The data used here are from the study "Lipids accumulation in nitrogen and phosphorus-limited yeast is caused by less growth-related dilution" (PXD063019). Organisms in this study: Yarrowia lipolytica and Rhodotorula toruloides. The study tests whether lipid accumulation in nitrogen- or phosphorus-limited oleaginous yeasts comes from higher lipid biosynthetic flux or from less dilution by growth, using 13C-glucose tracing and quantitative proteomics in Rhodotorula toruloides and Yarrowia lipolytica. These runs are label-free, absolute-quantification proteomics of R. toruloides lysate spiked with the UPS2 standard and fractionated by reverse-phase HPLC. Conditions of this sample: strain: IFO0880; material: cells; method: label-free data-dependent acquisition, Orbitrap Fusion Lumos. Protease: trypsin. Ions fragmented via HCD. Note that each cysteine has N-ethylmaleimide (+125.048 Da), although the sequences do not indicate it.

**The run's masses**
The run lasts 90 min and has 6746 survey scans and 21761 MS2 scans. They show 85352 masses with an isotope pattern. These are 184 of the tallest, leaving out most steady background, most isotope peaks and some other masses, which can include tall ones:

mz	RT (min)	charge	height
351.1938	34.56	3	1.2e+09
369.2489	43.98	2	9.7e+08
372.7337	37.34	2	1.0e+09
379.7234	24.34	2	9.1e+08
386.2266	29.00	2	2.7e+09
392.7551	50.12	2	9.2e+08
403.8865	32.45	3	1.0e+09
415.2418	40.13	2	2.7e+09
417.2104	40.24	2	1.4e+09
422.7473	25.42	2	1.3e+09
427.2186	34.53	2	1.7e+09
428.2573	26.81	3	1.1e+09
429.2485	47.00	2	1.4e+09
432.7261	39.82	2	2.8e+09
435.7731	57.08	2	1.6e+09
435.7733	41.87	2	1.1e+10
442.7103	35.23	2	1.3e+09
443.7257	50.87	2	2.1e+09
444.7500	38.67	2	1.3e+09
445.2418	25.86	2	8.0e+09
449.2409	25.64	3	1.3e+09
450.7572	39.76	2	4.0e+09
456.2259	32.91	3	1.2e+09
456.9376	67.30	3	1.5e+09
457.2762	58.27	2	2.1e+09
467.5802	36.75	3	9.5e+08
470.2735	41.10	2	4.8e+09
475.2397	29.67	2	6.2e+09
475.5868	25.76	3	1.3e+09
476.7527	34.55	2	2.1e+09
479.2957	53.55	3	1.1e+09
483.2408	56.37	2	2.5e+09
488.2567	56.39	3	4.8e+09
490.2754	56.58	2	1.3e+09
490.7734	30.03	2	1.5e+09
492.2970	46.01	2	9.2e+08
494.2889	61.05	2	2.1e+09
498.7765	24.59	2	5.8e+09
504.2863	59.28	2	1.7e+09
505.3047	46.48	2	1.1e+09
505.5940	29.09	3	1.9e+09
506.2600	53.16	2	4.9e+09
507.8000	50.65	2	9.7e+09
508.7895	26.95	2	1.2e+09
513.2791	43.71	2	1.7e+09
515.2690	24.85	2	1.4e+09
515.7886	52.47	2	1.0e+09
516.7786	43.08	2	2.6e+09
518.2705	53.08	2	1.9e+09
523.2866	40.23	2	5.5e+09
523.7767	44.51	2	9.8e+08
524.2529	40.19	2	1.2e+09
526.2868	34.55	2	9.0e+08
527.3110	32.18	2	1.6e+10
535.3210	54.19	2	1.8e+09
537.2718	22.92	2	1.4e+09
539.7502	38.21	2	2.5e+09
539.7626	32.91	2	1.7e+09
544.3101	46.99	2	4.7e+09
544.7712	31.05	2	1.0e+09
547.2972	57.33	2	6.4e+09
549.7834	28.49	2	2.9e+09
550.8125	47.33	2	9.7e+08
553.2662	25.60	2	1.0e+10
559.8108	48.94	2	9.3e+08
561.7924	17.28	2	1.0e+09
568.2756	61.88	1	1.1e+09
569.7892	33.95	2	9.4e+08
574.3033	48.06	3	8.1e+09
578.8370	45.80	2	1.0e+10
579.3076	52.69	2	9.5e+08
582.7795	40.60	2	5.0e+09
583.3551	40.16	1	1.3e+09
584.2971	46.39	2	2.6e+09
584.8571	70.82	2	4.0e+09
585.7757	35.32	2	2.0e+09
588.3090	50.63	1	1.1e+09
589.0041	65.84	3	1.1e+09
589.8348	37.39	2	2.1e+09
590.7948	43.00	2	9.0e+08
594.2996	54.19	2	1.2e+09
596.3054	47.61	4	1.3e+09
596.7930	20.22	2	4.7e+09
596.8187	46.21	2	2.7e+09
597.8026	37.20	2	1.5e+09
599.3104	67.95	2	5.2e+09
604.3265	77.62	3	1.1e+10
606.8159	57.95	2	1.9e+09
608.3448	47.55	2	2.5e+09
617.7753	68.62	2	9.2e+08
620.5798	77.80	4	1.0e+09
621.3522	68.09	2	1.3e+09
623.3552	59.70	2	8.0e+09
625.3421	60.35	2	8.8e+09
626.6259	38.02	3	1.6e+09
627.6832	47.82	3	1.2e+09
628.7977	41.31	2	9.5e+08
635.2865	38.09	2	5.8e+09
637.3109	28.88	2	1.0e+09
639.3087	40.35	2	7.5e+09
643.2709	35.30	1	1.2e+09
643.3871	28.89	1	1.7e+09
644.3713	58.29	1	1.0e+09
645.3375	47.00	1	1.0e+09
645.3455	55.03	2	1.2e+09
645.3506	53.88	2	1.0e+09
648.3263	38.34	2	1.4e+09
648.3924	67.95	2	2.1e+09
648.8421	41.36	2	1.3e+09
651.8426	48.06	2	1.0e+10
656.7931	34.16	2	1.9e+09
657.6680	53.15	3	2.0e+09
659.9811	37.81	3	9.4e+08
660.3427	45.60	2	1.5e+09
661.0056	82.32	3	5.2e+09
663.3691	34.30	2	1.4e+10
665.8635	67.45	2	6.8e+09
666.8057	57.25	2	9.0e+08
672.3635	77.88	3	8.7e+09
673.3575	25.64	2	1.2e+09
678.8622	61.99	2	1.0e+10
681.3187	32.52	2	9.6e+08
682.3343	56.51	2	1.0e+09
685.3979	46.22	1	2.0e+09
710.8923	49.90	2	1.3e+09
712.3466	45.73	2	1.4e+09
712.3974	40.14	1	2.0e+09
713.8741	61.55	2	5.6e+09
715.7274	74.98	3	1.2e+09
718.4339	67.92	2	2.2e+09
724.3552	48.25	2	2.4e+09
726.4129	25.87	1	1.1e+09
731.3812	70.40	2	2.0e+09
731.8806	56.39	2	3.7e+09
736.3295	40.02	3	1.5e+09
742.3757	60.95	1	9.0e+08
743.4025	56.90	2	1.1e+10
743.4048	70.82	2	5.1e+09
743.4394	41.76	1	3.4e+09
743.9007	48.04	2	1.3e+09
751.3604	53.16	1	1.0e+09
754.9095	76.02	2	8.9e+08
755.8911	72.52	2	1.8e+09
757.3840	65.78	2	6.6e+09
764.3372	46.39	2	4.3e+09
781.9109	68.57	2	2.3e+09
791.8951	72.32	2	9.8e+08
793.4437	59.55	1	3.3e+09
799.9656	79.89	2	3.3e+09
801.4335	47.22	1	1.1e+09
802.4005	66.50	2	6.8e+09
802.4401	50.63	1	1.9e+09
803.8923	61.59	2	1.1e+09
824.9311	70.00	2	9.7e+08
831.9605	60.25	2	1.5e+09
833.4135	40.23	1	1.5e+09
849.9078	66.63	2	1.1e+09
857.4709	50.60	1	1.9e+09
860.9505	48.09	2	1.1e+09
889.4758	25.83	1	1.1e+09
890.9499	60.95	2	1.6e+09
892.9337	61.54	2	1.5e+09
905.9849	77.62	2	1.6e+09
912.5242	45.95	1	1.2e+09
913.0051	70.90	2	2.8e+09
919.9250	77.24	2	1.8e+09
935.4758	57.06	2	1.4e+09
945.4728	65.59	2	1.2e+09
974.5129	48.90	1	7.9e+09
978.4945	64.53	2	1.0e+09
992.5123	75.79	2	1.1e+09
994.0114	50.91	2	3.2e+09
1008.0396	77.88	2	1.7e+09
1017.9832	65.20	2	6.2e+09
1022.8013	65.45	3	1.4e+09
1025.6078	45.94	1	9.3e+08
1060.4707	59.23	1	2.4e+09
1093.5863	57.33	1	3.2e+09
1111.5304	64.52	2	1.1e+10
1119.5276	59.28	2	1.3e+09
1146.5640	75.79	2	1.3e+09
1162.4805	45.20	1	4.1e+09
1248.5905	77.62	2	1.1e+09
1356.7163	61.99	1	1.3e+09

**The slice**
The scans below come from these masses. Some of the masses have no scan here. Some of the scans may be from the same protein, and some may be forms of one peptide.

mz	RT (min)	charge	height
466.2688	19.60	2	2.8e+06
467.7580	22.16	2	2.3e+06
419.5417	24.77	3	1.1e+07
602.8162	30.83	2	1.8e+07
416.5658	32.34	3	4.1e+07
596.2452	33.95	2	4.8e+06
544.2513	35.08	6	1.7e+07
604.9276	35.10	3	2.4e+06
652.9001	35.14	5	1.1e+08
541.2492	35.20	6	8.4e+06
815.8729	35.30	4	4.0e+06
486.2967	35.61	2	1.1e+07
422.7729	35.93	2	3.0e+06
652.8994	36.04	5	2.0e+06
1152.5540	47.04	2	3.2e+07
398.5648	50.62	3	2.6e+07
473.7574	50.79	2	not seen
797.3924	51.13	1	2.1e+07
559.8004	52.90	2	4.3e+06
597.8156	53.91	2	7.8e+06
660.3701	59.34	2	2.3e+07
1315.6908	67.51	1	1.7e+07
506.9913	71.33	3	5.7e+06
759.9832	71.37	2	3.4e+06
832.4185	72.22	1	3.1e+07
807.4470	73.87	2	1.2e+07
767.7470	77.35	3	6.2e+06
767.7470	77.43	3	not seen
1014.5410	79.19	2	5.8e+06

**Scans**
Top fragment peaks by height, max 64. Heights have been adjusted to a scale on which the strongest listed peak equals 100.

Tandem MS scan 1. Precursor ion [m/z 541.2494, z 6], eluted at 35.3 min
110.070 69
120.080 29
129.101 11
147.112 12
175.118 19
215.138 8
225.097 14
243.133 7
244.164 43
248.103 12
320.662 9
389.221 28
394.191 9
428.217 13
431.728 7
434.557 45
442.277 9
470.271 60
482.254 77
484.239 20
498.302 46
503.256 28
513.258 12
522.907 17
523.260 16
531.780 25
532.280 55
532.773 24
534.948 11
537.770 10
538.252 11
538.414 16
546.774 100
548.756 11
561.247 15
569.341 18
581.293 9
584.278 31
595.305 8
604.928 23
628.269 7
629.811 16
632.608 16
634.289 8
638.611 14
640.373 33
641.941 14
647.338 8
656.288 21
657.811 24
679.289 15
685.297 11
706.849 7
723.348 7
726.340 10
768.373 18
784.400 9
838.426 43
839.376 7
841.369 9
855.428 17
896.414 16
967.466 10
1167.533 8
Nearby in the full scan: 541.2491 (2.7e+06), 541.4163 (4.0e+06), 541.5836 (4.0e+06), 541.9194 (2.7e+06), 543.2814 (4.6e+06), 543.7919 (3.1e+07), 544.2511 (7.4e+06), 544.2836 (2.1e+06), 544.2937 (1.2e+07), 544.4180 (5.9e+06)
Candidates, best first:
* LREAVAHADEPS(-h2o)ATMDDHFAEAQQHQAER (prob. 65%)
* LREAVAHADEPSAT(-h2o)MDDHFAEAQQHQAER (prob. 10%)
* LREAVAHADE(-h2o)PSATMDDHFAEAQQHQAER (prob. 5%)
The peaks do not settle the modification site.
Source protein: Proteophosphoglycan ppg1 (FGENESH: predicted gene_1.696, A0A0K3C8M9)
Marked peaks under the best match: 110.070 (imm. H), 120.080 (imm. F), 175.118 (y1), 320.662 (y5++), 389.221 (b7++), 442.277 (a4), 470.271 (b4), 482.254 (b9++), 484.239 (y8++), 503.256 (y4), 522.907 (y13+++), 537.770 (b10-H2O++), 538.252 (precursor-H2O^6), 538.414 (precursor-NH3^6), 546.774 (b10++), 548.756 (y9++), 561.247 (y14+++), 569.341 (b5), 584.278 (y10++), 595.305 (b11++), 604.928 (y15+++), 629.811 (b12++), 638.611 (y16+++), 640.373 (b6), 657.811 (y11++), 685.297 (y18+++), 706.849 (b14-H2O++), 726.340 (y12++), 768.373 (y6), 841.369 (y14++), 967.466 (y8)

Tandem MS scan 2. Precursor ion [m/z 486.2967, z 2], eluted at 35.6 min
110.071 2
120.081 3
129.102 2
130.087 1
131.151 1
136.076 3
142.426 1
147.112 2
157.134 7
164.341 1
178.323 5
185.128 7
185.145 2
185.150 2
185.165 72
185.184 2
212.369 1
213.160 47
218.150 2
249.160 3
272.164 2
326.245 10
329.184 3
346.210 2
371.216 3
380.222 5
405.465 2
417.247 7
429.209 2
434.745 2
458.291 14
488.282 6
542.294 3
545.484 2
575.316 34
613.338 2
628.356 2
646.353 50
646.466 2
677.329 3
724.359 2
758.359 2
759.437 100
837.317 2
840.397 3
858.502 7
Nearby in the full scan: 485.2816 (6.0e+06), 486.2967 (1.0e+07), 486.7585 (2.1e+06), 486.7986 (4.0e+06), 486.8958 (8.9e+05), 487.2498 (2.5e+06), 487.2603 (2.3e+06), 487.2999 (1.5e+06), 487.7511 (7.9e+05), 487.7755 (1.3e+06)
Candidates, best first:
* LVLASAAQAK (prob. 99%)
Source protein: Proteophosphoglycan ppg4 (FGENESH: predicted gene_4.97, A0A0K3CD37)
Marked peaks: 129.102 (y1-H2O), 130.087 (y1-NH3), 147.112 (y1), 157.134 (internal LA-CO), 185.128 (internal LA), 185.165 (a2), 213.160 (b2), 218.150 (y2), 326.245 (b3), 329.184 (y3-NH3), 346.210 (y3), 371.216 (y8-H2O++), 380.222 (y8++), 417.247 (y4), 488.282 (y5), 575.316 (y6), 646.353 (y7), 759.437 (y8), 858.502 (y9)

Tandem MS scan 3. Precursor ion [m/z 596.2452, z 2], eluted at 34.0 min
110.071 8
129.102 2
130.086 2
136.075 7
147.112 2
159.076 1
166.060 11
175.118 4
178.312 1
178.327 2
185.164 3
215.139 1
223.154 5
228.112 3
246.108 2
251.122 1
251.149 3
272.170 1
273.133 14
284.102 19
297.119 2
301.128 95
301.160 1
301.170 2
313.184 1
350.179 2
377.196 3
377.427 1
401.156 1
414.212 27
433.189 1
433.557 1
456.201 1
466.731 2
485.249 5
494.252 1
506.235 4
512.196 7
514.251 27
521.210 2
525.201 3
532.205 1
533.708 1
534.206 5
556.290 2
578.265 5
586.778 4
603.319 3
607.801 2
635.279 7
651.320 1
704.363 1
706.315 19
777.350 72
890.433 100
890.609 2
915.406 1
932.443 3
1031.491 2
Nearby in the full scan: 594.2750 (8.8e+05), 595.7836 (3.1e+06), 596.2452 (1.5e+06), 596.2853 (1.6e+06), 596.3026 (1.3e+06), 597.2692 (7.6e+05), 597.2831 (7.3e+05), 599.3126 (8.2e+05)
Candidates, best first: not identified
A peptide near this m/z would explain some peaks: YHIAAEEMAR, charge 2, m/z 595.78; its peaks: 175.118 (y1), 301.128 (b2), 377.196 (y3), 414.212 (b3), 485.249 (b4), 556.290 (b5), 635.279 (y5), 706.315 (y6)

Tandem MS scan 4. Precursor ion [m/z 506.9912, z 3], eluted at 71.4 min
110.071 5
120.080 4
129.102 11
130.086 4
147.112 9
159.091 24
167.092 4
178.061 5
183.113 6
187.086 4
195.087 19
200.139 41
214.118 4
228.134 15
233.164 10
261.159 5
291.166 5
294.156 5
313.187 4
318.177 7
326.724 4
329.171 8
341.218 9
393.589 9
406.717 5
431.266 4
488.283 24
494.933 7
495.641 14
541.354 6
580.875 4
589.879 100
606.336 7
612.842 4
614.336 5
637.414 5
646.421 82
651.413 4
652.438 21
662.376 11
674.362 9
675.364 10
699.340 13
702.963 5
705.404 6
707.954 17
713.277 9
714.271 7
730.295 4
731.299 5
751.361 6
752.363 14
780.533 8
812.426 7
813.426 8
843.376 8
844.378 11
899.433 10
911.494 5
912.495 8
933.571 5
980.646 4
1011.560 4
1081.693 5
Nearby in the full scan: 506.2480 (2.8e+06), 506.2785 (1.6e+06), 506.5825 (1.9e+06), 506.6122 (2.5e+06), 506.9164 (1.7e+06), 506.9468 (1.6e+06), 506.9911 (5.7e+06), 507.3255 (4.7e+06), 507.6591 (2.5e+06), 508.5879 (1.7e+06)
Candidates, best first:
* NLLPTSIKPPVLVK (prob. 99%)
Source protein: Dihydroorotate dehydrogenase (quinone), mitochondrial (FGENESH: predicted gene_1.395, A0A0K3C4I5)
Marked peaks: 129.102 (y1-H2O), 130.086 (y1-NH3), 147.112 (y1), 200.139 (a2), 228.134 (b2), 326.724 (y6++), 341.218 (b3), 393.589 (y11+++), 541.354 (y10++), 580.875 (y11-H2O++), 589.879 (y11++), 637.414 (y12-H2O++), 646.421 (y12++), 652.438 (y6), 702.963 (y13++), 780.533 (y7), 980.646 (y9), 1081.693 (y10)
Probably co-isolated: GHVNVVVIGHVDSGK, charge 3, m/z 506.28; its peaks: 195.087 (b2), 291.166 (y3), 294.156 (b3), 606.336 (b6), 699.340 (y7), 705.404 (b7), 812.426 (y8), 911.494 (y9)

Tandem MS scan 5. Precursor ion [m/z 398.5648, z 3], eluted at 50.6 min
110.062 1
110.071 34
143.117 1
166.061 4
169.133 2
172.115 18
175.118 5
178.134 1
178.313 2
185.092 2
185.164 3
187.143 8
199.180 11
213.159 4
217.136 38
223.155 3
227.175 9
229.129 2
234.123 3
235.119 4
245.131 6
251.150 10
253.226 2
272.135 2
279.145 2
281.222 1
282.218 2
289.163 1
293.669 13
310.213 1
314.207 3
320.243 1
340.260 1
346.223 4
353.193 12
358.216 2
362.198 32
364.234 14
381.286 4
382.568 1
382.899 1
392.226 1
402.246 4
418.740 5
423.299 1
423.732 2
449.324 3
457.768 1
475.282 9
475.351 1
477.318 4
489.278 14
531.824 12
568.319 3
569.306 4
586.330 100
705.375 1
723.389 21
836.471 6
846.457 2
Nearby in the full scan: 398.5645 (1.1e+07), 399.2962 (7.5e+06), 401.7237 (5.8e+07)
Candidates, best first:
* MLLIHPSINR (prob. 99%)
Source protein: MOSC N-terminal beta barrel domain-domain containing protein (AAT19DRAFT_10347, A0A2T0A0G5)
Marked peaks: 110.071 (imm. H), 175.118 (y1), 185.092 (internal PS), 199.180 (internal LL-CO), 217.136 (a2), 223.155 (internal IH-CO), 227.175 (internal LL), 235.119 (internal HP), 245.131 (b2), 251.150 (internal IH), 272.135 (y2-NH3), 289.163 (y2), 293.669 (y5++), 340.260 (internal LLI), 353.193 (y6-H2O++), 358.216 (b3), 362.198 (y6++), 364.234 (internal LIH), 402.246 (y3), 418.740 (y7++), 475.282 (y8++), 477.318 (internal LLIH), 489.278 (y4), 531.824 (y9++), 568.319 (y5-H2O), 569.306 (y5-NH3), 586.330 (y5), 705.375 (y6-H2O), 723.389 (y6), 836.471 (y7)

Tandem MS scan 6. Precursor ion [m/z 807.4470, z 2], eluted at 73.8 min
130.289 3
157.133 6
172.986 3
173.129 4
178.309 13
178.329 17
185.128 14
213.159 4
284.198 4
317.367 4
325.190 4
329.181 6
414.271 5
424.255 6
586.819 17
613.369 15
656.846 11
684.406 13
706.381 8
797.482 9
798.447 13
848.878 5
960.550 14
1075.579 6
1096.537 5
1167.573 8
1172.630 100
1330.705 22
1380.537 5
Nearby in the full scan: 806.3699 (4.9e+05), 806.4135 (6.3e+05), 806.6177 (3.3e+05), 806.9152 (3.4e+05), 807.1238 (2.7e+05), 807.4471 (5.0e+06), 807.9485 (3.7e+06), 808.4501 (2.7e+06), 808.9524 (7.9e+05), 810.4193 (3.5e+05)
Candidates, best first:
* ALVGTPDYIAPEVLR (prob. 99%)
Source protein: AGC/DMPK/GEK protein kinase (AAT19DRAFT_9018, A0A2T0AJ13)
Marked peaks: 157.133 (a2), 185.128 (b2), 213.159 (internal LV), 284.198 (b3), 424.255 (b5-H2O), 586.819 (y10++), 613.369 (y5), 656.846 (y12-H2O++), 684.406 (y6), 706.381 (y13-H2O++), 797.482 (y7), 798.447 (precursor-H2O++), 960.550 (y8), 1075.579 (y9), 1172.630 (y10), 1330.705 (y12)

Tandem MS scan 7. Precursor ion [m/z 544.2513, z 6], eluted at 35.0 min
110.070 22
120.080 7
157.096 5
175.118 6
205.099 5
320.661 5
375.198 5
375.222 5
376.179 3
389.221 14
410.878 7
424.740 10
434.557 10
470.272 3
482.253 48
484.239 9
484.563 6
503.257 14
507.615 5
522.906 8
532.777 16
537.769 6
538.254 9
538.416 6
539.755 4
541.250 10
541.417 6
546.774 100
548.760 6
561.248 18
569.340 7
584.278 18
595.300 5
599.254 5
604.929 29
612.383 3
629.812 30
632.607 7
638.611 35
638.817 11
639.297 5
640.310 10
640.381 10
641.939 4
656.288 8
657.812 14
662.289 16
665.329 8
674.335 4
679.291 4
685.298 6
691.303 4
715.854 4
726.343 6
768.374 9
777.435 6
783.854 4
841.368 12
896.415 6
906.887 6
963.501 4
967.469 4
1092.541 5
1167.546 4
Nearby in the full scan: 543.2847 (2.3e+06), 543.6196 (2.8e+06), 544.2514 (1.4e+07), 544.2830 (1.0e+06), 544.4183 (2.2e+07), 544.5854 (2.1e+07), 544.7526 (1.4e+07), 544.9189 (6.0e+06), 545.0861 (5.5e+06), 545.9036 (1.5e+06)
Candidates, best first:
* LREAVAHADEPSATMDDHFAEAQQHQAER (prob. 99%)
Source protein: Proteophosphoglycan ppg1 (FGENESH: predicted gene_1.696, A0A0K3C8M9)
Marked peaks: 110.070 (imm. H), 120.080 (imm. F), 175.118 (y1), 320.661 (y5++), 375.198 (y3), 376.179 (y6-NH3++), 389.221 (b7++), 424.740 (b8++), 470.272 (b4), 482.253 (b9++), 484.239 (y8++), 484.563 (y12+++), 503.257 (y4), 522.906 (y13+++), 537.769 (b10-H2O++), 539.755 (y9-H2O++), 541.250 (precursor-H2O^6), 541.417 (precursor-NH3^6), 546.774 (b10++), 548.760 (y9++), 561.248 (y14+++), 569.340 (b5), 584.278 (y10++), 595.300 (b11++), 604.929 (y15+++), 612.383 (a6), 629.812 (b12-H2O++), 638.611 (y16+++), 638.817 (b12++), 640.310 (y5), 640.381 (b6), 657.812 (y11++), 662.289 (y17+++), 665.329 (b13-H2O++), 674.335 (b13++), 691.303 (y18+++), 715.854 (b14-H2O++), 726.343 (y12++), 768.374 (y6), 777.435 (b7), 783.854 (y13++), 841.368 (y14++), 906.887 (y15++), 963.501 (b9), 967.469 (y8), 1092.541 (b10), 1167.546 (y10)

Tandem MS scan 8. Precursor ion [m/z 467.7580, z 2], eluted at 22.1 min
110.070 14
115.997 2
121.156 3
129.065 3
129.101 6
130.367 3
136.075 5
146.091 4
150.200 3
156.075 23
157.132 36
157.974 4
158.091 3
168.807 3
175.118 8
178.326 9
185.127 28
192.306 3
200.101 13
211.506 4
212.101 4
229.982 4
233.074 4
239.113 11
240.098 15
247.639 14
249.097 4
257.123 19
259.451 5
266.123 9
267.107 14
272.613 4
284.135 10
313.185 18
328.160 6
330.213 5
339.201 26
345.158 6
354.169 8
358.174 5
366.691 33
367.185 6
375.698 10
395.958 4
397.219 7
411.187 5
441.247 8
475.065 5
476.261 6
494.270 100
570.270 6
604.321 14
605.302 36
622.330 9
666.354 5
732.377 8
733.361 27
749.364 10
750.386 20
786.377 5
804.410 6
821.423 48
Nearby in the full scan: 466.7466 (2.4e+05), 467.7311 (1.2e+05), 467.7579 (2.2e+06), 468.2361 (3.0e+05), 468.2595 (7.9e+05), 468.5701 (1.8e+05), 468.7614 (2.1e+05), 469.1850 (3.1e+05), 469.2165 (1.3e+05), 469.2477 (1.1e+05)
Candidates, best first:
* IAQQPLQH (prob. 99%)
Source protein: Proteophosphoglycan ppg4 (FGENESH: predicted gene_4.97, A0A0K3CD37)
Marked peaks: 110.070 (imm. H), 156.075 (y1), 157.132 (a2), 185.127 (b2), 200.101 (internal AQ), 247.639 (y4++), 257.123 (internal QQ), 266.123 (y2-H2O), 267.107 (y2-NH3), 284.135 (y2), 313.185 (b3), 328.160 (internal AQQ), 339.201 (internal QPL), 367.185 (y6-NH3++), 375.698 (y6++), 397.219 (y3), 441.247 (b4), 476.261 (y4-H2O), 494.270 (y4), 605.302 (y5-NH3), 622.330 (y5), 733.361 (y6-NH3), 750.386 (y6), 821.423 (y7)

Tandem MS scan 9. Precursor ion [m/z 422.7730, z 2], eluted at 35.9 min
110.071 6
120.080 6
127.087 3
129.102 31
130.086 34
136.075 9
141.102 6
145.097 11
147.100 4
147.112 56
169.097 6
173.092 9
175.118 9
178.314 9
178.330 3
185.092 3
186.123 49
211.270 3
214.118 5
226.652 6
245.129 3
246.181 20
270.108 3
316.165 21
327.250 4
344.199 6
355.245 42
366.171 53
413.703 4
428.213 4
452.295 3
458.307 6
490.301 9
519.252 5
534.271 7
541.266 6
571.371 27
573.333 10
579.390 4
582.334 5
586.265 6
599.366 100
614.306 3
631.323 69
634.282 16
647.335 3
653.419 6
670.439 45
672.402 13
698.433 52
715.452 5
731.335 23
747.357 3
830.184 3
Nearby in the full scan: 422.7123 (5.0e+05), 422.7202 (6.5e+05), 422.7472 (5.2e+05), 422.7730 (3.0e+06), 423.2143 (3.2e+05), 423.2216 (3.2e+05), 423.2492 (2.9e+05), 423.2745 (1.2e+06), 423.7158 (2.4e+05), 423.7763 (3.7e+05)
Candidates, best first: no reliable match

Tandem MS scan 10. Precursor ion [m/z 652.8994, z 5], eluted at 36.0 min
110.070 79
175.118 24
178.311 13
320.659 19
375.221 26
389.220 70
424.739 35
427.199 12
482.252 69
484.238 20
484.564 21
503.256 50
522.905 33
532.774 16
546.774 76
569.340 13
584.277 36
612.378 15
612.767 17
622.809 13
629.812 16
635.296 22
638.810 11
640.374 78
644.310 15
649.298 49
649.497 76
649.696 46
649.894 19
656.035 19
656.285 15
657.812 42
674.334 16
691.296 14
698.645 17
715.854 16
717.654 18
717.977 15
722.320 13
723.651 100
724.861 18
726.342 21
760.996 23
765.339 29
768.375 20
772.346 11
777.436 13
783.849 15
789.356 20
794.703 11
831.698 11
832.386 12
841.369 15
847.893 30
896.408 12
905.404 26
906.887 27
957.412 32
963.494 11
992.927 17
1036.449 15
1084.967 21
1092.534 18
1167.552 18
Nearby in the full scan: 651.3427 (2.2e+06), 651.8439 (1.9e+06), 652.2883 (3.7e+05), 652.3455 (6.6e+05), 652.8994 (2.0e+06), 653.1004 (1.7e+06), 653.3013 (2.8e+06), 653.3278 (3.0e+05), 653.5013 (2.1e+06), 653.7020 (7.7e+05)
Same neutral mass as scan 7, in a different charge state. The peaks in common include scan 7's y11++, y12++, y12+++, y13++, y13+++, y14++, y15++ and y18+++.
Candidates, best first:
* LREAVAHADEPSATMDDHFAEAQQHQAER (prob. 99%)
Source protein: Proteophosphoglycan ppg1 (FGENESH: predicted gene_1.696, A0A0K3C8M9)
Marked peaks: 110.070 (imm. H), 175.118 (y1), 320.659 (y5++), 389.220 (b7++), 424.739 (b8++), 482.252 (b9++), 484.238 (y8++), 484.564 (y12+++), 503.256 (y4), 522.905 (y13+++), 546.774 (b10++), 569.340 (b5), 584.277 (y10++), 612.378 (a6), 629.812 (b12-H2O++), 638.810 (b12++), 640.374 (b6), 649.298 (precursor-H2O^5), 649.497 (precursor-NH3^5), 649.696 (precursor-NH3^5 isotope), 649.894 (precursor-NH3^5 2nd isotope), 657.812 (y11++), 674.334 (b13++), 691.296 (y18+++), 698.645 (b19+++), 715.854 (b14-H2O++), 722.320 (b20+++), 723.651 (y19+++), 724.861 (b14++), 726.342 (y12++), 765.339 (b21+++), 768.375 (y6), 777.436 (b7), 783.849 (y13++), 831.698 (b23+++), 841.369 (y14++), 847.893 (b16++), 896.408 (b17-H2O++), 905.404 (b17++), 906.887 (y15++), 957.412 (y16++), 963.494 (b9), 992.927 (y17++), 1036.449 (y18++), 1084.967 (y19++), 1092.534 (b10), 1167.552 (y10)

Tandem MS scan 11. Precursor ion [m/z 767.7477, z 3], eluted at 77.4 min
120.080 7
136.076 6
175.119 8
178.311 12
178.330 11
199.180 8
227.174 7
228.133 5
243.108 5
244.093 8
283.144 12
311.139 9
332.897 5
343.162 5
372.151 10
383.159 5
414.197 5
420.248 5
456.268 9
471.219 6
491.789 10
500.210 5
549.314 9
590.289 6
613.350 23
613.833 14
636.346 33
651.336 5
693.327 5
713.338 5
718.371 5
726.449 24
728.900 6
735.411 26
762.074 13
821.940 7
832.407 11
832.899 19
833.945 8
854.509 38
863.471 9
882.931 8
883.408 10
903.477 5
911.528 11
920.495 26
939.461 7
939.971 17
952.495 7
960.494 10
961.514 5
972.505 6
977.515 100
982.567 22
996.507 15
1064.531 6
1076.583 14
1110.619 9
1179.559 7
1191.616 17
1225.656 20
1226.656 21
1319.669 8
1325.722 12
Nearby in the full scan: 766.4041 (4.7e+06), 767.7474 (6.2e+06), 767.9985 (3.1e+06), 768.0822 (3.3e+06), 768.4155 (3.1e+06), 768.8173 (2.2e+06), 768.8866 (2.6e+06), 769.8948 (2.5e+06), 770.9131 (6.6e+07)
Candidates, best first:
* LRTEILQGAQDVGGQVSNFLR (prob. 99%)
Source protein: BY PROTMAP: gi|472581657|gb|EMS19380.1| cell division control protein Cdc25 [Rhodosporidium toruloides NP11] gi|647398380|emb|CDR42239.1| RHTO0S06e11364g1_1 [Rhodosporidium toruloides] (FGENESH: predicted gene_3.636, A0A0K3C9C3)
Marked peaks: 120.080 (imm. F), 175.119 (y1), 199.180 (internal IL-CO), 227.174 (internal IL), 228.133 (internal QV), 243.108 (internal GGQ), 244.093 (internal QD), 343.162 (internal QDV), 372.151 (internal GAQD), 414.197 (internal AQDV), 456.268 (b8++), 491.789 (b9++), 549.314 (y4), 636.346 (y5), 651.336 (y12-H2O++), 726.449 (b6), 735.411 (y6), 762.074 (precursor-NH3+++), 854.509 (b7), 863.471 (y7), 911.528 (b8), 920.495 (y8), 960.494 (y9-NH3), 977.515 (y9), 982.567 (b9), 1076.583 (y10), 1110.619 (b10), 1191.616 (y11), 1225.656 (b11), 1226.656 (b11 isotope), 1319.669 (y12)

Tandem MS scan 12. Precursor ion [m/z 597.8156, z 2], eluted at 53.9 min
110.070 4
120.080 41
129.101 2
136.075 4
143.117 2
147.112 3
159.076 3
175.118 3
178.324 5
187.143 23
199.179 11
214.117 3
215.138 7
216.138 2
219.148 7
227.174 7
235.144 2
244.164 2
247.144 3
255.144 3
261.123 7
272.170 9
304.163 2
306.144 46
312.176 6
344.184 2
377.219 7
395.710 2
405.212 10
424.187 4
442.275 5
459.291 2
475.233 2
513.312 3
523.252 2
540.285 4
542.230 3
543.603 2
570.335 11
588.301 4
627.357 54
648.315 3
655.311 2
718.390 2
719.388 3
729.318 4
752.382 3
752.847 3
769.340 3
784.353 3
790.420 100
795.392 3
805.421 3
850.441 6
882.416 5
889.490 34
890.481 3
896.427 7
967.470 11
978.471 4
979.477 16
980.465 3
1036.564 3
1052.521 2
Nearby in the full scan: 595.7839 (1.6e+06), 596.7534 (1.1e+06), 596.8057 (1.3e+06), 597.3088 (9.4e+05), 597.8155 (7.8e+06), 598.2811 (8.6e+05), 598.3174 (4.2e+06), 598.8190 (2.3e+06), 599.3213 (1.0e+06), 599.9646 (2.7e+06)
Candidates, best first:
* TGFVYGGAGLPR (prob. 99%)
Source protein: Dihydroorotate dehydrogenase (quinone), mitochondrial (FGENESH: predicted gene_1.395, A0A0K3C4I5)
Marked peaks: 120.080 (imm. F), 136.075 (imm. Y), 159.076 (b2), 175.118 (y1), 219.148 (internal FV-CO), 247.144 (internal FV), 255.144 (y2-NH3), 272.170 (y2), 304.163 (internal GFV), 306.144 (b3), 377.219 (a4), 395.710 (y8++), 405.212 (b4), 442.275 (y4), 513.312 (y5), 570.335 (y6), 627.357 (y7), 790.420 (y8), 889.490 (y9), 1036.564 (y10)

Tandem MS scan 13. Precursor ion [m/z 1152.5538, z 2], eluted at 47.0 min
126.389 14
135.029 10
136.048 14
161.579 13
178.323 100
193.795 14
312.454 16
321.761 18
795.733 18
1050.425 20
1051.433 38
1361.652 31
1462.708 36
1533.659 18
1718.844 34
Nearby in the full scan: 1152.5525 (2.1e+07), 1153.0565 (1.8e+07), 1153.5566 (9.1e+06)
Candidates, best first:
* ASAQEVGGAATSTSGEQEGLANLR (prob. 60%)
Source protein: Proteophosphoglycan ppg4 (FGENESH: predicted gene_4.97, A0A0K3CD37), if the peptide is right
Marked peaks: 1361.652 (y13), 1462.708 (y14), 1718.844 (y18)

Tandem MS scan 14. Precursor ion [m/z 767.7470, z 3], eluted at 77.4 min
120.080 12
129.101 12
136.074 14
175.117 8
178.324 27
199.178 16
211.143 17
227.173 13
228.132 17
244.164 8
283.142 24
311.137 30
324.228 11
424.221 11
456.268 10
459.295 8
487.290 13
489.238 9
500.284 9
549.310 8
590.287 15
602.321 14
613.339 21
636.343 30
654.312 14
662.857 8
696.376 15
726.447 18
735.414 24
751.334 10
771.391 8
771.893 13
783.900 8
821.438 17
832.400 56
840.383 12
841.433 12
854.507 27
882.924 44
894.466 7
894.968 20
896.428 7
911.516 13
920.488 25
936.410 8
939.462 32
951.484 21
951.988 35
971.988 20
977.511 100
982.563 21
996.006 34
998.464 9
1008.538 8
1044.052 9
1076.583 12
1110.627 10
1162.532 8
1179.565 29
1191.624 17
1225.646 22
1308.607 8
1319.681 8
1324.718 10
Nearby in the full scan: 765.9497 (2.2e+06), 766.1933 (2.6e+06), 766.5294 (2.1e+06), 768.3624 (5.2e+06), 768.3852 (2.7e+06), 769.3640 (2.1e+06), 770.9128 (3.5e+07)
The same precursor as scan 11 and at about the same time. The peaks in common include scan 11's y4, y5, y6, y8, y9, y10, y11 and y12.
Candidates, best first:
* LRTEILQGAQDVGGQVSNFLR (prob. 99%)
Source protein: BY PROTMAP: gi|472581657|gb|EMS19380.1| cell division control protein Cdc25 [Rhodosporidium toruloides NP11] gi|647398380|emb|CDR42239.1| RHTO0S06e11364g1_1 [Rhodosporidium toruloides] (FGENESH: predicted gene_3.636, A0A0K3C9C3)
Marked peaks: 120.080 (imm. F), 175.117 (y1), 456.268 (b8++), 500.284 (b4), 549.310 (y4), 613.339 (b11++), 636.343 (y5), 662.857 (b12++), 726.447 (b6), 735.414 (y6), 783.900 (b15++), 854.507 (b7), 911.516 (b8), 920.488 (y8), 977.511 (y9), 982.563 (b9), 1076.583 (y10), 1110.627 (b10), 1191.624 (y11), 1225.646 (b11), 1319.681 (y12), 1324.718 (b12)

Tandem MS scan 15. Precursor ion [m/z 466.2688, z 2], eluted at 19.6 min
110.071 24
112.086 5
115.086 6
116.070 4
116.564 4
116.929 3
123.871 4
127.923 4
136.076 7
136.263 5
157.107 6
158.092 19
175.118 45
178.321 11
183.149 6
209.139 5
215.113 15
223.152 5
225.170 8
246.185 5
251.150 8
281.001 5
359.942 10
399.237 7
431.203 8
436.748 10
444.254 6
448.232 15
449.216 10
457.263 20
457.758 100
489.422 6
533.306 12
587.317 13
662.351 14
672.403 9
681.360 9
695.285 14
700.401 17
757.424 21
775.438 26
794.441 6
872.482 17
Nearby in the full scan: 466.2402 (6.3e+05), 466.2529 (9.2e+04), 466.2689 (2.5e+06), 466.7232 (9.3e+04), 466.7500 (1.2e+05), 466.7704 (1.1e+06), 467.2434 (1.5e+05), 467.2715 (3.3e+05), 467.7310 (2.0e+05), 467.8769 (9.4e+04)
Candidates, best first:
* RIESTLGR (prob. 95%)
Source protein: Pterin-binding domain-containing protein (FGENESH: predicted gene_5.550, A0A0K3CBL3)
Marked peaks: 112.086 (imm. R-NH3), 157.107 (y1-H2O), 158.092 (y1-NH3), 175.118 (y1), 215.113 (y2-NH3), 399.237 (b3), 457.263 (precursor-H2O++), 457.758 (precursor-NH3++), 533.306 (y5), 587.317 (b5), 662.351 (y6), 672.403 (a6), 700.401 (b6), 757.424 (b7), 775.438 (y7)

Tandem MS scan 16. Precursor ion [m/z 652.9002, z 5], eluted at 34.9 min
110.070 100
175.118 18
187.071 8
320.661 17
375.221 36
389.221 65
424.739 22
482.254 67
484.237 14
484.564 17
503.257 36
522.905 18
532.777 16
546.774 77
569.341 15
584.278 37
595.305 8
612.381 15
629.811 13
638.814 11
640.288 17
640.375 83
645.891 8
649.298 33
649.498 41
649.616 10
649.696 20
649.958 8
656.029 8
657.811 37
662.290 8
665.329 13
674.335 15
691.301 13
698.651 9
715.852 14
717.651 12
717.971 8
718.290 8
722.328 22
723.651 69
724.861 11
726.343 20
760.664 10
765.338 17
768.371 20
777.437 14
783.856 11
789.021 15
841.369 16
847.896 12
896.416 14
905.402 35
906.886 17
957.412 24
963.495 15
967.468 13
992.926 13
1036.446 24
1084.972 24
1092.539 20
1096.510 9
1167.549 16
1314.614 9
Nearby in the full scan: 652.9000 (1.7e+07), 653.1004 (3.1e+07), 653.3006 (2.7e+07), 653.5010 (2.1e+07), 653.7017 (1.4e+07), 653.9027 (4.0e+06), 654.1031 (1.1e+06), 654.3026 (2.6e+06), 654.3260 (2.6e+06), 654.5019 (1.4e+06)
Same neutral mass as scan 7, at another charge and at about the same time. Recurring here: that scan's y12++, y12+++, y13++, y13+++, y14++, y15++, y17+++ and y18+++.
Candidates, best first:
* LREAVAHADEPSATMDDHFAEAQQHQAER (prob. 99%)
Source protein: Proteophosphoglycan ppg1 (FGENESH: predicted gene_1.696, A0A0K3C8M9)
Marked peaks: 110.070 (imm. H), 175.118 (y1), 187.071 (internal AD), 320.661 (y5++), 389.221 (b7++), 424.739 (b8++), 482.254 (b9++), 484.237 (y8++), 484.564 (y12+++), 503.257 (y4), 522.905 (y13+++), 546.774 (b10++), 569.341 (b5), 584.278 (y10++), 595.305 (b11++), 612.381 (a6), 629.811 (b12-H2O++), 638.814 (b12++), 640.375 (b6), 649.298 (precursor-H2O^5), 649.498 (precursor-NH3^5), 649.696 (precursor-NH3^5 isotope), 657.811 (y11++), 662.290 (y17+++), 665.329 (b13-H2O++), 674.335 (b13++), 691.301 (y18+++), 698.651 (b19+++), 715.852 (b14-H2O++), 722.328 (b20+++), 723.651 (y19+++), 724.861 (b14++), 726.343 (y12++), 765.338 (b21+++), 768.371 (y6), 777.437 (b7), 783.856 (y13++), 789.021 (b22+++), 841.369 (y14++), 847.896 (b16++), 905.402 (b17++), 906.886 (y15++), 957.412 (y16++), 963.495 (b9), 967.468 (y8), 992.926 (y17++), 1036.446 (y18++), 1084.972 (y19++), 1092.539 (b10), 1096.510 (y9), 1167.549 (y10), 1314.614 (y11)

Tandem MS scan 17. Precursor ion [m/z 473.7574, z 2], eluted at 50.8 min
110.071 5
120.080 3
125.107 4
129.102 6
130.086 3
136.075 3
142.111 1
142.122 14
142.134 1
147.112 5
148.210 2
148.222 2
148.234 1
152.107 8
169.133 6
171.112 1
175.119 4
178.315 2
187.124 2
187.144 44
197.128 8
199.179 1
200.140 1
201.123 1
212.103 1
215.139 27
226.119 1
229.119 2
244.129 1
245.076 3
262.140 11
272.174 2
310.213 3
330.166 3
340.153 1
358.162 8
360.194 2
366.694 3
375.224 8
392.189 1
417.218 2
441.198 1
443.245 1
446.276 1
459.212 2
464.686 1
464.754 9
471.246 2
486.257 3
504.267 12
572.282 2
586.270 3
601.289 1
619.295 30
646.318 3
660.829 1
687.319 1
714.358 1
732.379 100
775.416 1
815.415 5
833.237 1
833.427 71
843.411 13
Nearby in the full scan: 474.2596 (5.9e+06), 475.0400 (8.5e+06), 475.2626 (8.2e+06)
Candidates, best first:
* LTLDELDK (prob. 99%)
Source protein: FGENESH: predicted gene_12.163 protein (FGENESH: predicted gene_12.163, A0A0K3CN73)
Marked peaks: 129.102 (y1-H2O), 130.086 (y1-NH3), 147.112 (y1), 187.144 (a2), 197.128 (b2-H2O), 201.123 (internal LD-CO), 215.139 (b2), 229.119 (internal LD), 244.129 (y2-H2O), 245.076 (internal DE), 262.140 (y2), 310.213 (b3-H2O), 330.166 (internal TLD), 340.153 (internal LDE-H2O), 358.162 (internal LDE), 366.694 (y6++), 375.224 (y3), 417.218 (y7++), 443.245 (b4), 459.212 (internal TLDE), 464.754 (precursor-H2O++), 471.246 (internal LDEL), 486.257 (y4-H2O), 504.267 (y4), 601.289 (y5-H2O), 619.295 (y5), 732.379 (y6), 815.415 (y7-H2O), 833.427 (y7)

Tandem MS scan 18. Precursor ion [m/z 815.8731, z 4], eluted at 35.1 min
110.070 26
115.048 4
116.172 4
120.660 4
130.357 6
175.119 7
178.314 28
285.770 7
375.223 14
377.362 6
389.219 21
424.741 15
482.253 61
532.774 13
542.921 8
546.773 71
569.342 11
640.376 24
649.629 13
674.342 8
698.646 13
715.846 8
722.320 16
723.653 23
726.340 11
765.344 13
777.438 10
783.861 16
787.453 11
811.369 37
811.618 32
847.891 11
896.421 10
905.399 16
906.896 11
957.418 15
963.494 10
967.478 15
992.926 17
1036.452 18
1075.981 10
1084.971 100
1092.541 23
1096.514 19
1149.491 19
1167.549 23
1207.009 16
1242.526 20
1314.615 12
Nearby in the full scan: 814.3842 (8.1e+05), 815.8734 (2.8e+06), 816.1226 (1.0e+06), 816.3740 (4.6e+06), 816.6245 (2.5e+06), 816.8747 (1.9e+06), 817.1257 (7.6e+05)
Same neutral mass as scan 7, in a different charge state and at about the same time. The peaks in common include that scan's b10++, b13++, y1, y8, y10, y12++, y13++ and y15++.
Candidates, best first:
* LREAVAHADEPSATMDDHFAEAQQHQAER (prob. 99%)
Source protein: Proteophosphoglycan ppg1 (FGENESH: predicted gene_1.696, A0A0K3C8M9)
Marked peaks: 110.070 (imm. H), 175.119 (y1), 389.219 (b7++), 424.741 (b8++), 482.253 (b9++), 546.773 (b10++), 569.342 (b5), 640.376 (b6), 649.629 (b18+++), 674.342 (b13++), 698.646 (b19+++), 715.846 (b14-H2O++), 722.320 (b20+++), 723.653 (y19+++), 726.340 (y12++), 765.344 (b21+++), 777.438 (b7), 783.861 (y13++), 811.369 (precursor-H2O++++), 811.618 (precursor-NH3++++), 847.891 (b16++), 896.421 (y7), 905.399 (b17++), 906.896 (y15++), 957.418 (y16++), 963.494 (b9), 967.478 (y8), 992.926 (y17++), 1036.452 (y18++), 1075.981 (y19-H2O++), 1084.971 (y19++), 1092.541 (b10), 1096.514 (y9), 1149.491 (y20++), 1167.549 (y10), 1207.009 (y21++), 1242.526 (y22++), 1314.615 (y11)

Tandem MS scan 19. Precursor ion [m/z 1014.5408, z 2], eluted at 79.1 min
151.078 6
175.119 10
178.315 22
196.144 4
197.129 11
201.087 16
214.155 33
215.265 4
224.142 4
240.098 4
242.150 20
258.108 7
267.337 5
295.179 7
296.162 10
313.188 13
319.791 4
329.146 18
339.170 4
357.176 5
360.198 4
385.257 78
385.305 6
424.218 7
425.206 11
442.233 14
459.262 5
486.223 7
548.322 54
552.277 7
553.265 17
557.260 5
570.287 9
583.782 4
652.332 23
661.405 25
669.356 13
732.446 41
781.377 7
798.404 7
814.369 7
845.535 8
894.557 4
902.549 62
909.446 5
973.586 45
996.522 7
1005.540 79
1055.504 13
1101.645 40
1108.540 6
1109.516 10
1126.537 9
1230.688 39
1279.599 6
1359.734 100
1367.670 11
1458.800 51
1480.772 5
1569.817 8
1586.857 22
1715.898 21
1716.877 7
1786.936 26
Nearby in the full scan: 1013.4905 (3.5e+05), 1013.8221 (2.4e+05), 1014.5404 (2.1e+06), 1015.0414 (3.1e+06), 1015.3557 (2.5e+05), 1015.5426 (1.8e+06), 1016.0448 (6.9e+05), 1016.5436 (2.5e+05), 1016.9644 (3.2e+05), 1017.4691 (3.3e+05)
Candidates, best first:
* QIAEQVEEQAGLALYPLR (prob. 99%)
Source protein: FGENESH: predicted gene_12.163 protein (FGENESH: predicted gene_12.163, A0A0K3CN73)
Marked peaks: 175.119 (y1), 201.087 (internal AE), 214.155 (a2), 224.142 (b2-H2O), 240.098 (internal EQ-H2O), 242.150 (b2), 258.108 (internal EQ), 295.179 (b3-H2O), 296.162 (b3-NH3), 313.188 (b3), 329.146 (internal AEQ), 339.170 (internal EQV-H2O), 357.176 (internal EQV), 385.257 (y3), 424.218 (b4-H2O), 425.206 (b4-NH3), 442.233 (b4), 486.223 (internal EQVE), 548.322 (y4), 552.277 (b5-H2O), 553.265 (b5-NH3), 570.287 (b5), 652.332 (b6-NH3), 661.405 (y5), 669.356 (b6), 732.446 (y6), 781.377 (b7-NH3), 798.404 (b7), 845.535 (y7), 902.549 (y8), 909.446 (b8-H2O), 973.586 (y9), 1005.540 (precursor-H2O++), 1055.504 (b9), 1101.645 (y10), 1108.540 (b10-H2O), 1109.516 (b10-NH3), 1126.537 (b10), 1230.688 (y11), 1359.734 (y12), 1367.670 (b13), 1458.800 (y13), 1480.772 (b14), 1569.817 (y14-NH3), 1586.857 (y14), 1715.898 (y15), 1786.936 (y16)

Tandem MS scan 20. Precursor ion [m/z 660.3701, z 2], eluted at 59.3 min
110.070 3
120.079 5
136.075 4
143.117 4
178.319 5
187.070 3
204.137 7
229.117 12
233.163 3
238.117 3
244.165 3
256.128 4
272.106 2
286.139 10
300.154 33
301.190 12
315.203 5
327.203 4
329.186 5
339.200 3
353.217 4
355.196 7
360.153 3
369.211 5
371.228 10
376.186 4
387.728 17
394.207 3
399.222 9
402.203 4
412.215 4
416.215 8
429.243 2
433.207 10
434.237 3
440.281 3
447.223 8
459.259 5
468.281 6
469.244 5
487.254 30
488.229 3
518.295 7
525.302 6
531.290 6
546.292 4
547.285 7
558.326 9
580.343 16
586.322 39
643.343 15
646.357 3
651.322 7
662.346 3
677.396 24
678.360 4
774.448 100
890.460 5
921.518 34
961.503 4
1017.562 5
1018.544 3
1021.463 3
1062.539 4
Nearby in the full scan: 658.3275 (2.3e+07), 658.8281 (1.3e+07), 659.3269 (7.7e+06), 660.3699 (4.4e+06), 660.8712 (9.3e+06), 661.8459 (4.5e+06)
Candidates, best first:
* IDAVFPPPPAAPK (prob. 99%)
Source protein: Proteophosphoglycan ppg4 (FGENESH: predicted gene_4.97, A0A0K3CD37)
Marked peaks: 120.079 (imm. F), 187.070 (internal DA), 229.117 (b2), 244.165 (y2), 286.139 (internal DAV), 300.154 (b3), 315.203 (y3), 339.200 (y7++), 369.211 (y4-NH3), 371.228 (a4), 387.728 (y8++), 399.222 (b4), 433.207 (internal DAVF), 434.237 (internal PPPAA), 518.295 (a5), 531.290 (internal PPPPAA), 546.292 (b5), 580.343 (y6), 643.343 (b6), 677.396 (y7), 774.448 (y8), 921.518 (y9)

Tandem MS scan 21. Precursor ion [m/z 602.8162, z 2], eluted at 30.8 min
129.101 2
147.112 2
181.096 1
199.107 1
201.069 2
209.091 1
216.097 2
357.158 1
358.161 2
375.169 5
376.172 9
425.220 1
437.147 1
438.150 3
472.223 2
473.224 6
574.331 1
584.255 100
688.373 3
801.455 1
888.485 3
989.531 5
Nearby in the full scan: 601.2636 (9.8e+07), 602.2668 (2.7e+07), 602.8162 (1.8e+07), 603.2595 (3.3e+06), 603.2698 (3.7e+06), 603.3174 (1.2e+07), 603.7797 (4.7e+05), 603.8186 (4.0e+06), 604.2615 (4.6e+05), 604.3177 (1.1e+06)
Candidates, best first:
* SQTSINGVGSVR (prob. 90%)
Source protein: BY PROTMAP: gi|472581657|gb|EMS19380.1| cell division control protein Cdc25 [Rhodosporidium toruloides NP11] gi|647398380|emb|CDR42239.1| RHTO0S06e11364g1_1 [Rhodosporidium toruloides] (FGENESH: predicted gene_3.636, A0A0K3C9C3)
Marked peaks: 216.097 (b2), 574.331 (y6), 688.373 (y7), 801.455 (y8), 888.485 (y9), 989.531 (y10)

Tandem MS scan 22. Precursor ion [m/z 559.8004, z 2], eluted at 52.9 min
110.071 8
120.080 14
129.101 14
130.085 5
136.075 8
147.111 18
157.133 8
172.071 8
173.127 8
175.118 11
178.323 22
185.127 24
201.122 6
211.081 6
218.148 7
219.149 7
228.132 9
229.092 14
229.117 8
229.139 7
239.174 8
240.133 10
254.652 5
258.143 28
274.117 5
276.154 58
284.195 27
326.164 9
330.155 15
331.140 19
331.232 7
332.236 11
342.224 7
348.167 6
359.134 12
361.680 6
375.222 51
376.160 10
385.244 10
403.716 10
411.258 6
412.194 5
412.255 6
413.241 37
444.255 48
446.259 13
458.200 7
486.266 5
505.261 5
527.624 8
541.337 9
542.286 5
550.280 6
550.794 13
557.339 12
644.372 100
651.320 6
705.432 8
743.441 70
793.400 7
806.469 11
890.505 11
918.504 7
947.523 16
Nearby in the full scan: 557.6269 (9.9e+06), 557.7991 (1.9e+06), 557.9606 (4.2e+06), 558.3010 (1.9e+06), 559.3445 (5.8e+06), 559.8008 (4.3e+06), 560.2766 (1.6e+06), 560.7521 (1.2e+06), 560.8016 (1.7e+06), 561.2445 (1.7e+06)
Candidates, best first:
* GNGFVSLPTAR (prob. 99%)
Source protein: BY PROTMAP: gi|472581657|gb|EMS19380.1| cell division control protein Cdc25 [Rhodosporidium toruloides NP11] gi|647398380|emb|CDR42239.1| RHTO0S06e11364g1_1 [Rhodosporidium toruloides] (FGENESH: predicted gene_3.636, A0A0K3C9C3)
Marked peaks: 120.080 (imm. F), 172.071 (b2), 175.118 (y1), 211.081 (b3-H2O), 229.092 (b3), 348.167 (a4), 359.134 (b4-NH3), 376.160 (b4), 444.255 (y4), 458.200 (b5-NH3), 550.794 (precursor-H2O++), 557.339 (y5), 644.372 (y6), 743.441 (y7), 890.505 (y8), 947.523 (y9)

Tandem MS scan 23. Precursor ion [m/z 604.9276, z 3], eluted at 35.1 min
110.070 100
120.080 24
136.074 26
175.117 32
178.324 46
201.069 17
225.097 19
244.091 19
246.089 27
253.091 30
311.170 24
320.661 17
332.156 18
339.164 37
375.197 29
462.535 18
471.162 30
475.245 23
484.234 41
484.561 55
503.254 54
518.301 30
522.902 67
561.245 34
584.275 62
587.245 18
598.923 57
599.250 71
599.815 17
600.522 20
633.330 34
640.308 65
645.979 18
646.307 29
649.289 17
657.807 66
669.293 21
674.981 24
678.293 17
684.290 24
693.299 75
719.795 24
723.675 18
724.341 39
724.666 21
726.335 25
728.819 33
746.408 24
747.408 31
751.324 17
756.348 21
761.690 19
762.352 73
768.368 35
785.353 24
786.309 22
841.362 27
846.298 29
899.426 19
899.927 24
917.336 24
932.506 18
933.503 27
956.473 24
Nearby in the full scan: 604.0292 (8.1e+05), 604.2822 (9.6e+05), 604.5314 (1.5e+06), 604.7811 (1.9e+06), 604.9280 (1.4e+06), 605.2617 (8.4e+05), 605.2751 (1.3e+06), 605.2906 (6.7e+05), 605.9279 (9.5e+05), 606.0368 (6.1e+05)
Against scan 10, this peptide measures about 1447.70 Da lighter. Shared peaks include scan 10's y6, y8++, y10++, y11++, y12++, y12+++, y13+++ and y14++.
Candidates, best first:
* MDDHFAEAQQHQAER (prob. 99%)
Source protein: Proteophosphoglycan ppg1 (FGENESH: predicted gene_1.696, A0A0K3C8M9)
Marked peaks: 110.070 (imm. H), 120.080 (imm. F), 175.117 (y1), 320.661 (y5++), 375.197 (y3), 484.234 (y8++), 484.561 (y12+++), 503.254 (y4), 522.902 (y13+++), 561.245 (y14+++), 584.275 (y10++), 598.923 (precursor-H2O+++), 599.250 (precursor-NH3+++), 640.308 (y5), 649.289 (y11-NH3++), 657.807 (y11++), 719.795 (b12++), 726.335 (y12++), 768.368 (y6), 841.362 (y14++), 846.298 (b7), 917.336 (b8)

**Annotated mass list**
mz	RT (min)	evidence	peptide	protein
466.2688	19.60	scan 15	RIESTLGR	Pterin-binding domain-containing protein (A0A0K3CBL3)
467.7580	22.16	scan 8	IAQQPLQH	Proteophosphoglycan ppg4 (A0A0K3CD37)
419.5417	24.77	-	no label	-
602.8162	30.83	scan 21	SQTSINGVGSVR	BY PROTMAP: gi|472581657|gb|EMS19380.1| cell division control protein Cdc25 [Rhodosporidium toruloides NP11] gi|647398380|emb|CDR42239.1| RHTO0S06e11364g1_1 [Rhodosporidium toruloides] (A0A0K3C9C3)
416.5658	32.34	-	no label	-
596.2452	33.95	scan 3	no label	-
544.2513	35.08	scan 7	LREAVAHADEPSATMDDHFAEAQQHQAER	Proteophosphoglycan ppg1 (A0A0K3C8M9)
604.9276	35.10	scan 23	MDDHFAEAQQHQAER	Proteophosphoglycan ppg1 (A0A0K3C8M9)
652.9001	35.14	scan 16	LREAVAHADEPSATMDDHFAEAQQHQAER	Proteophosphoglycan ppg1 (A0A0K3C8M9)
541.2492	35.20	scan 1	LREAVAHADEPS(-h2o)ATMDDHFAEAQQHQAER (site uncertain)	Proteophosphoglycan ppg1 (A0A0K3C8M9)
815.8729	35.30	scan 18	LREAVAHADEPSATMDDHFAEAQQHQAER	Proteophosphoglycan ppg1 (A0A0K3C8M9)
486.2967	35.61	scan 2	LVLASAAQAK	Proteophosphoglycan ppg4 (A0A0K3CD37)
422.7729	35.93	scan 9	no label	-
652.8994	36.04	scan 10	LREAVAHADEPSATMDDHFAEAQQHQAER	Proteophosphoglycan ppg1 (A0A0K3C8M9)
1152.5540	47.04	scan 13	ASAQEVGGAATSTSGEQEGLANLR (uncertain)	Proteophosphoglycan ppg4 (A0A0K3CD37), if the peptide is right
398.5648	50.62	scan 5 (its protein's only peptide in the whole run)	MLLIHPSINR	MOSC N-terminal beta barrel domain-domain containing protein (A0A2T0A0G5) (rests on one peptide)
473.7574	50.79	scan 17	LTLDELDK	FGENESH: predicted gene_12.163 protein (A0A0K3CN73)
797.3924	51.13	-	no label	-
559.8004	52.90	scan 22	GNGFVSLPTAR	BY PROTMAP: gi|472581657|gb|EMS19380.1| cell division control protein Cdc25 [Rhodosporidium toruloides NP11] gi|647398380|emb|CDR42239.1| RHTO0S06e11364g1_1 [Rhodosporidium toruloides] (A0A0K3C9C3)
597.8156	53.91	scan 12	TGFVYGGAGLPR	Dihydroorotate dehydrogenase (quinone), mitochondrial (A0A0K3C4I5)
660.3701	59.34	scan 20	IDAVFPPPPAAPK	Proteophosphoglycan ppg4 (A0A0K3CD37)
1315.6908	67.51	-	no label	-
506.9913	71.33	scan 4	NLLPTSIKPPVLVK	Dihydroorotate dehydrogenase (quinone), mitochondrial (A0A0K3C4I5)
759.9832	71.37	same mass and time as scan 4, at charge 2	NLLPTSIKPPVLVK	Dihydroorotate dehydrogenase (quinone), mitochondrial (A0A0K3C4I5)
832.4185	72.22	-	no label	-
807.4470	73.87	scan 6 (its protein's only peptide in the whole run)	ALVGTPDYIAPEVLR	AGC/DMPK/GEK protein kinase (A0A2T0AJ13) (rests on one peptide)
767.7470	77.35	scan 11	LRTEILQGAQDVGGQVSNFLR	BY PROTMAP: gi|472581657|gb|EMS19380.1| cell division control protein Cdc25 [Rhodosporidium toruloides NP11] gi|647398380|emb|CDR42239.1| RHTO0S06e11364g1_1 [Rhodosporidium toruloides] (A0A0K3C9C3)
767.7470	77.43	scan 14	LRTEILQGAQDVGGQVSNFLR	BY PROTMAP: gi|472581657|gb|EMS19380.1| cell division control protein Cdc25 [Rhodosporidium toruloides NP11] gi|647398380|emb|CDR42239.1| RHTO0S06e11364g1_1 [Rhodosporidium toruloides] (A0A0K3C9C3)
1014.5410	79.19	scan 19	QIAEQVEEQAGLALYPLR	FGENESH: predicted gene_12.163 protein (A0A0K3CN73)

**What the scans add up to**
- Scans 1, 7, 10, 16, 18 and 23: 2 peptides of Proteophosphoglycan ppg1 (FGENESH: predicted gene_1.696, A0A0K3C8M9). These scans cover residues 62-90 of its 278 residues.
- Scans 2, 8 and 20: 3 peptides of Proteophosphoglycan ppg4 (FGENESH: predicted gene_4.97, A0A0K3CD37). These scans cover residues 1160-1169, 1178-1185 and 1269-1281 of its 1394 residues. Scan 13 may belong here too.
- Scans 4 and 12: 2 peptides of Dihydroorotate dehydrogenase (quinone), mitochondrial (FGENESH: predicted gene_1.395, A0A0K3C4I5). These scans cover residues 375-388 and 491-502 of its 709 residues.
- Scans 11, 14, 21 and 22: 3 peptides of BY PROTMAP: gi|472581657|gb|EMS19380.1| cell division control protein Cdc25 [Rhodosporidium toruloides NP11] gi|647398380|emb|CDR42239.1| RHTO0S06e11364g1_1 [Rhodosporidium toruloides] (FGENESH: predicted gene_3.636, A0A0K3C9C3). These scans cover residues 568-588, 641-651 and 945-956 of its 1489 residues.
- Scans 17 and 19: 2 peptides of FGENESH: predicted gene_12.163 protein (FGENESH: predicted gene_12.163, A0A0K3CN73). These scans cover residues 355-372 and 491-498 of its 507 residues.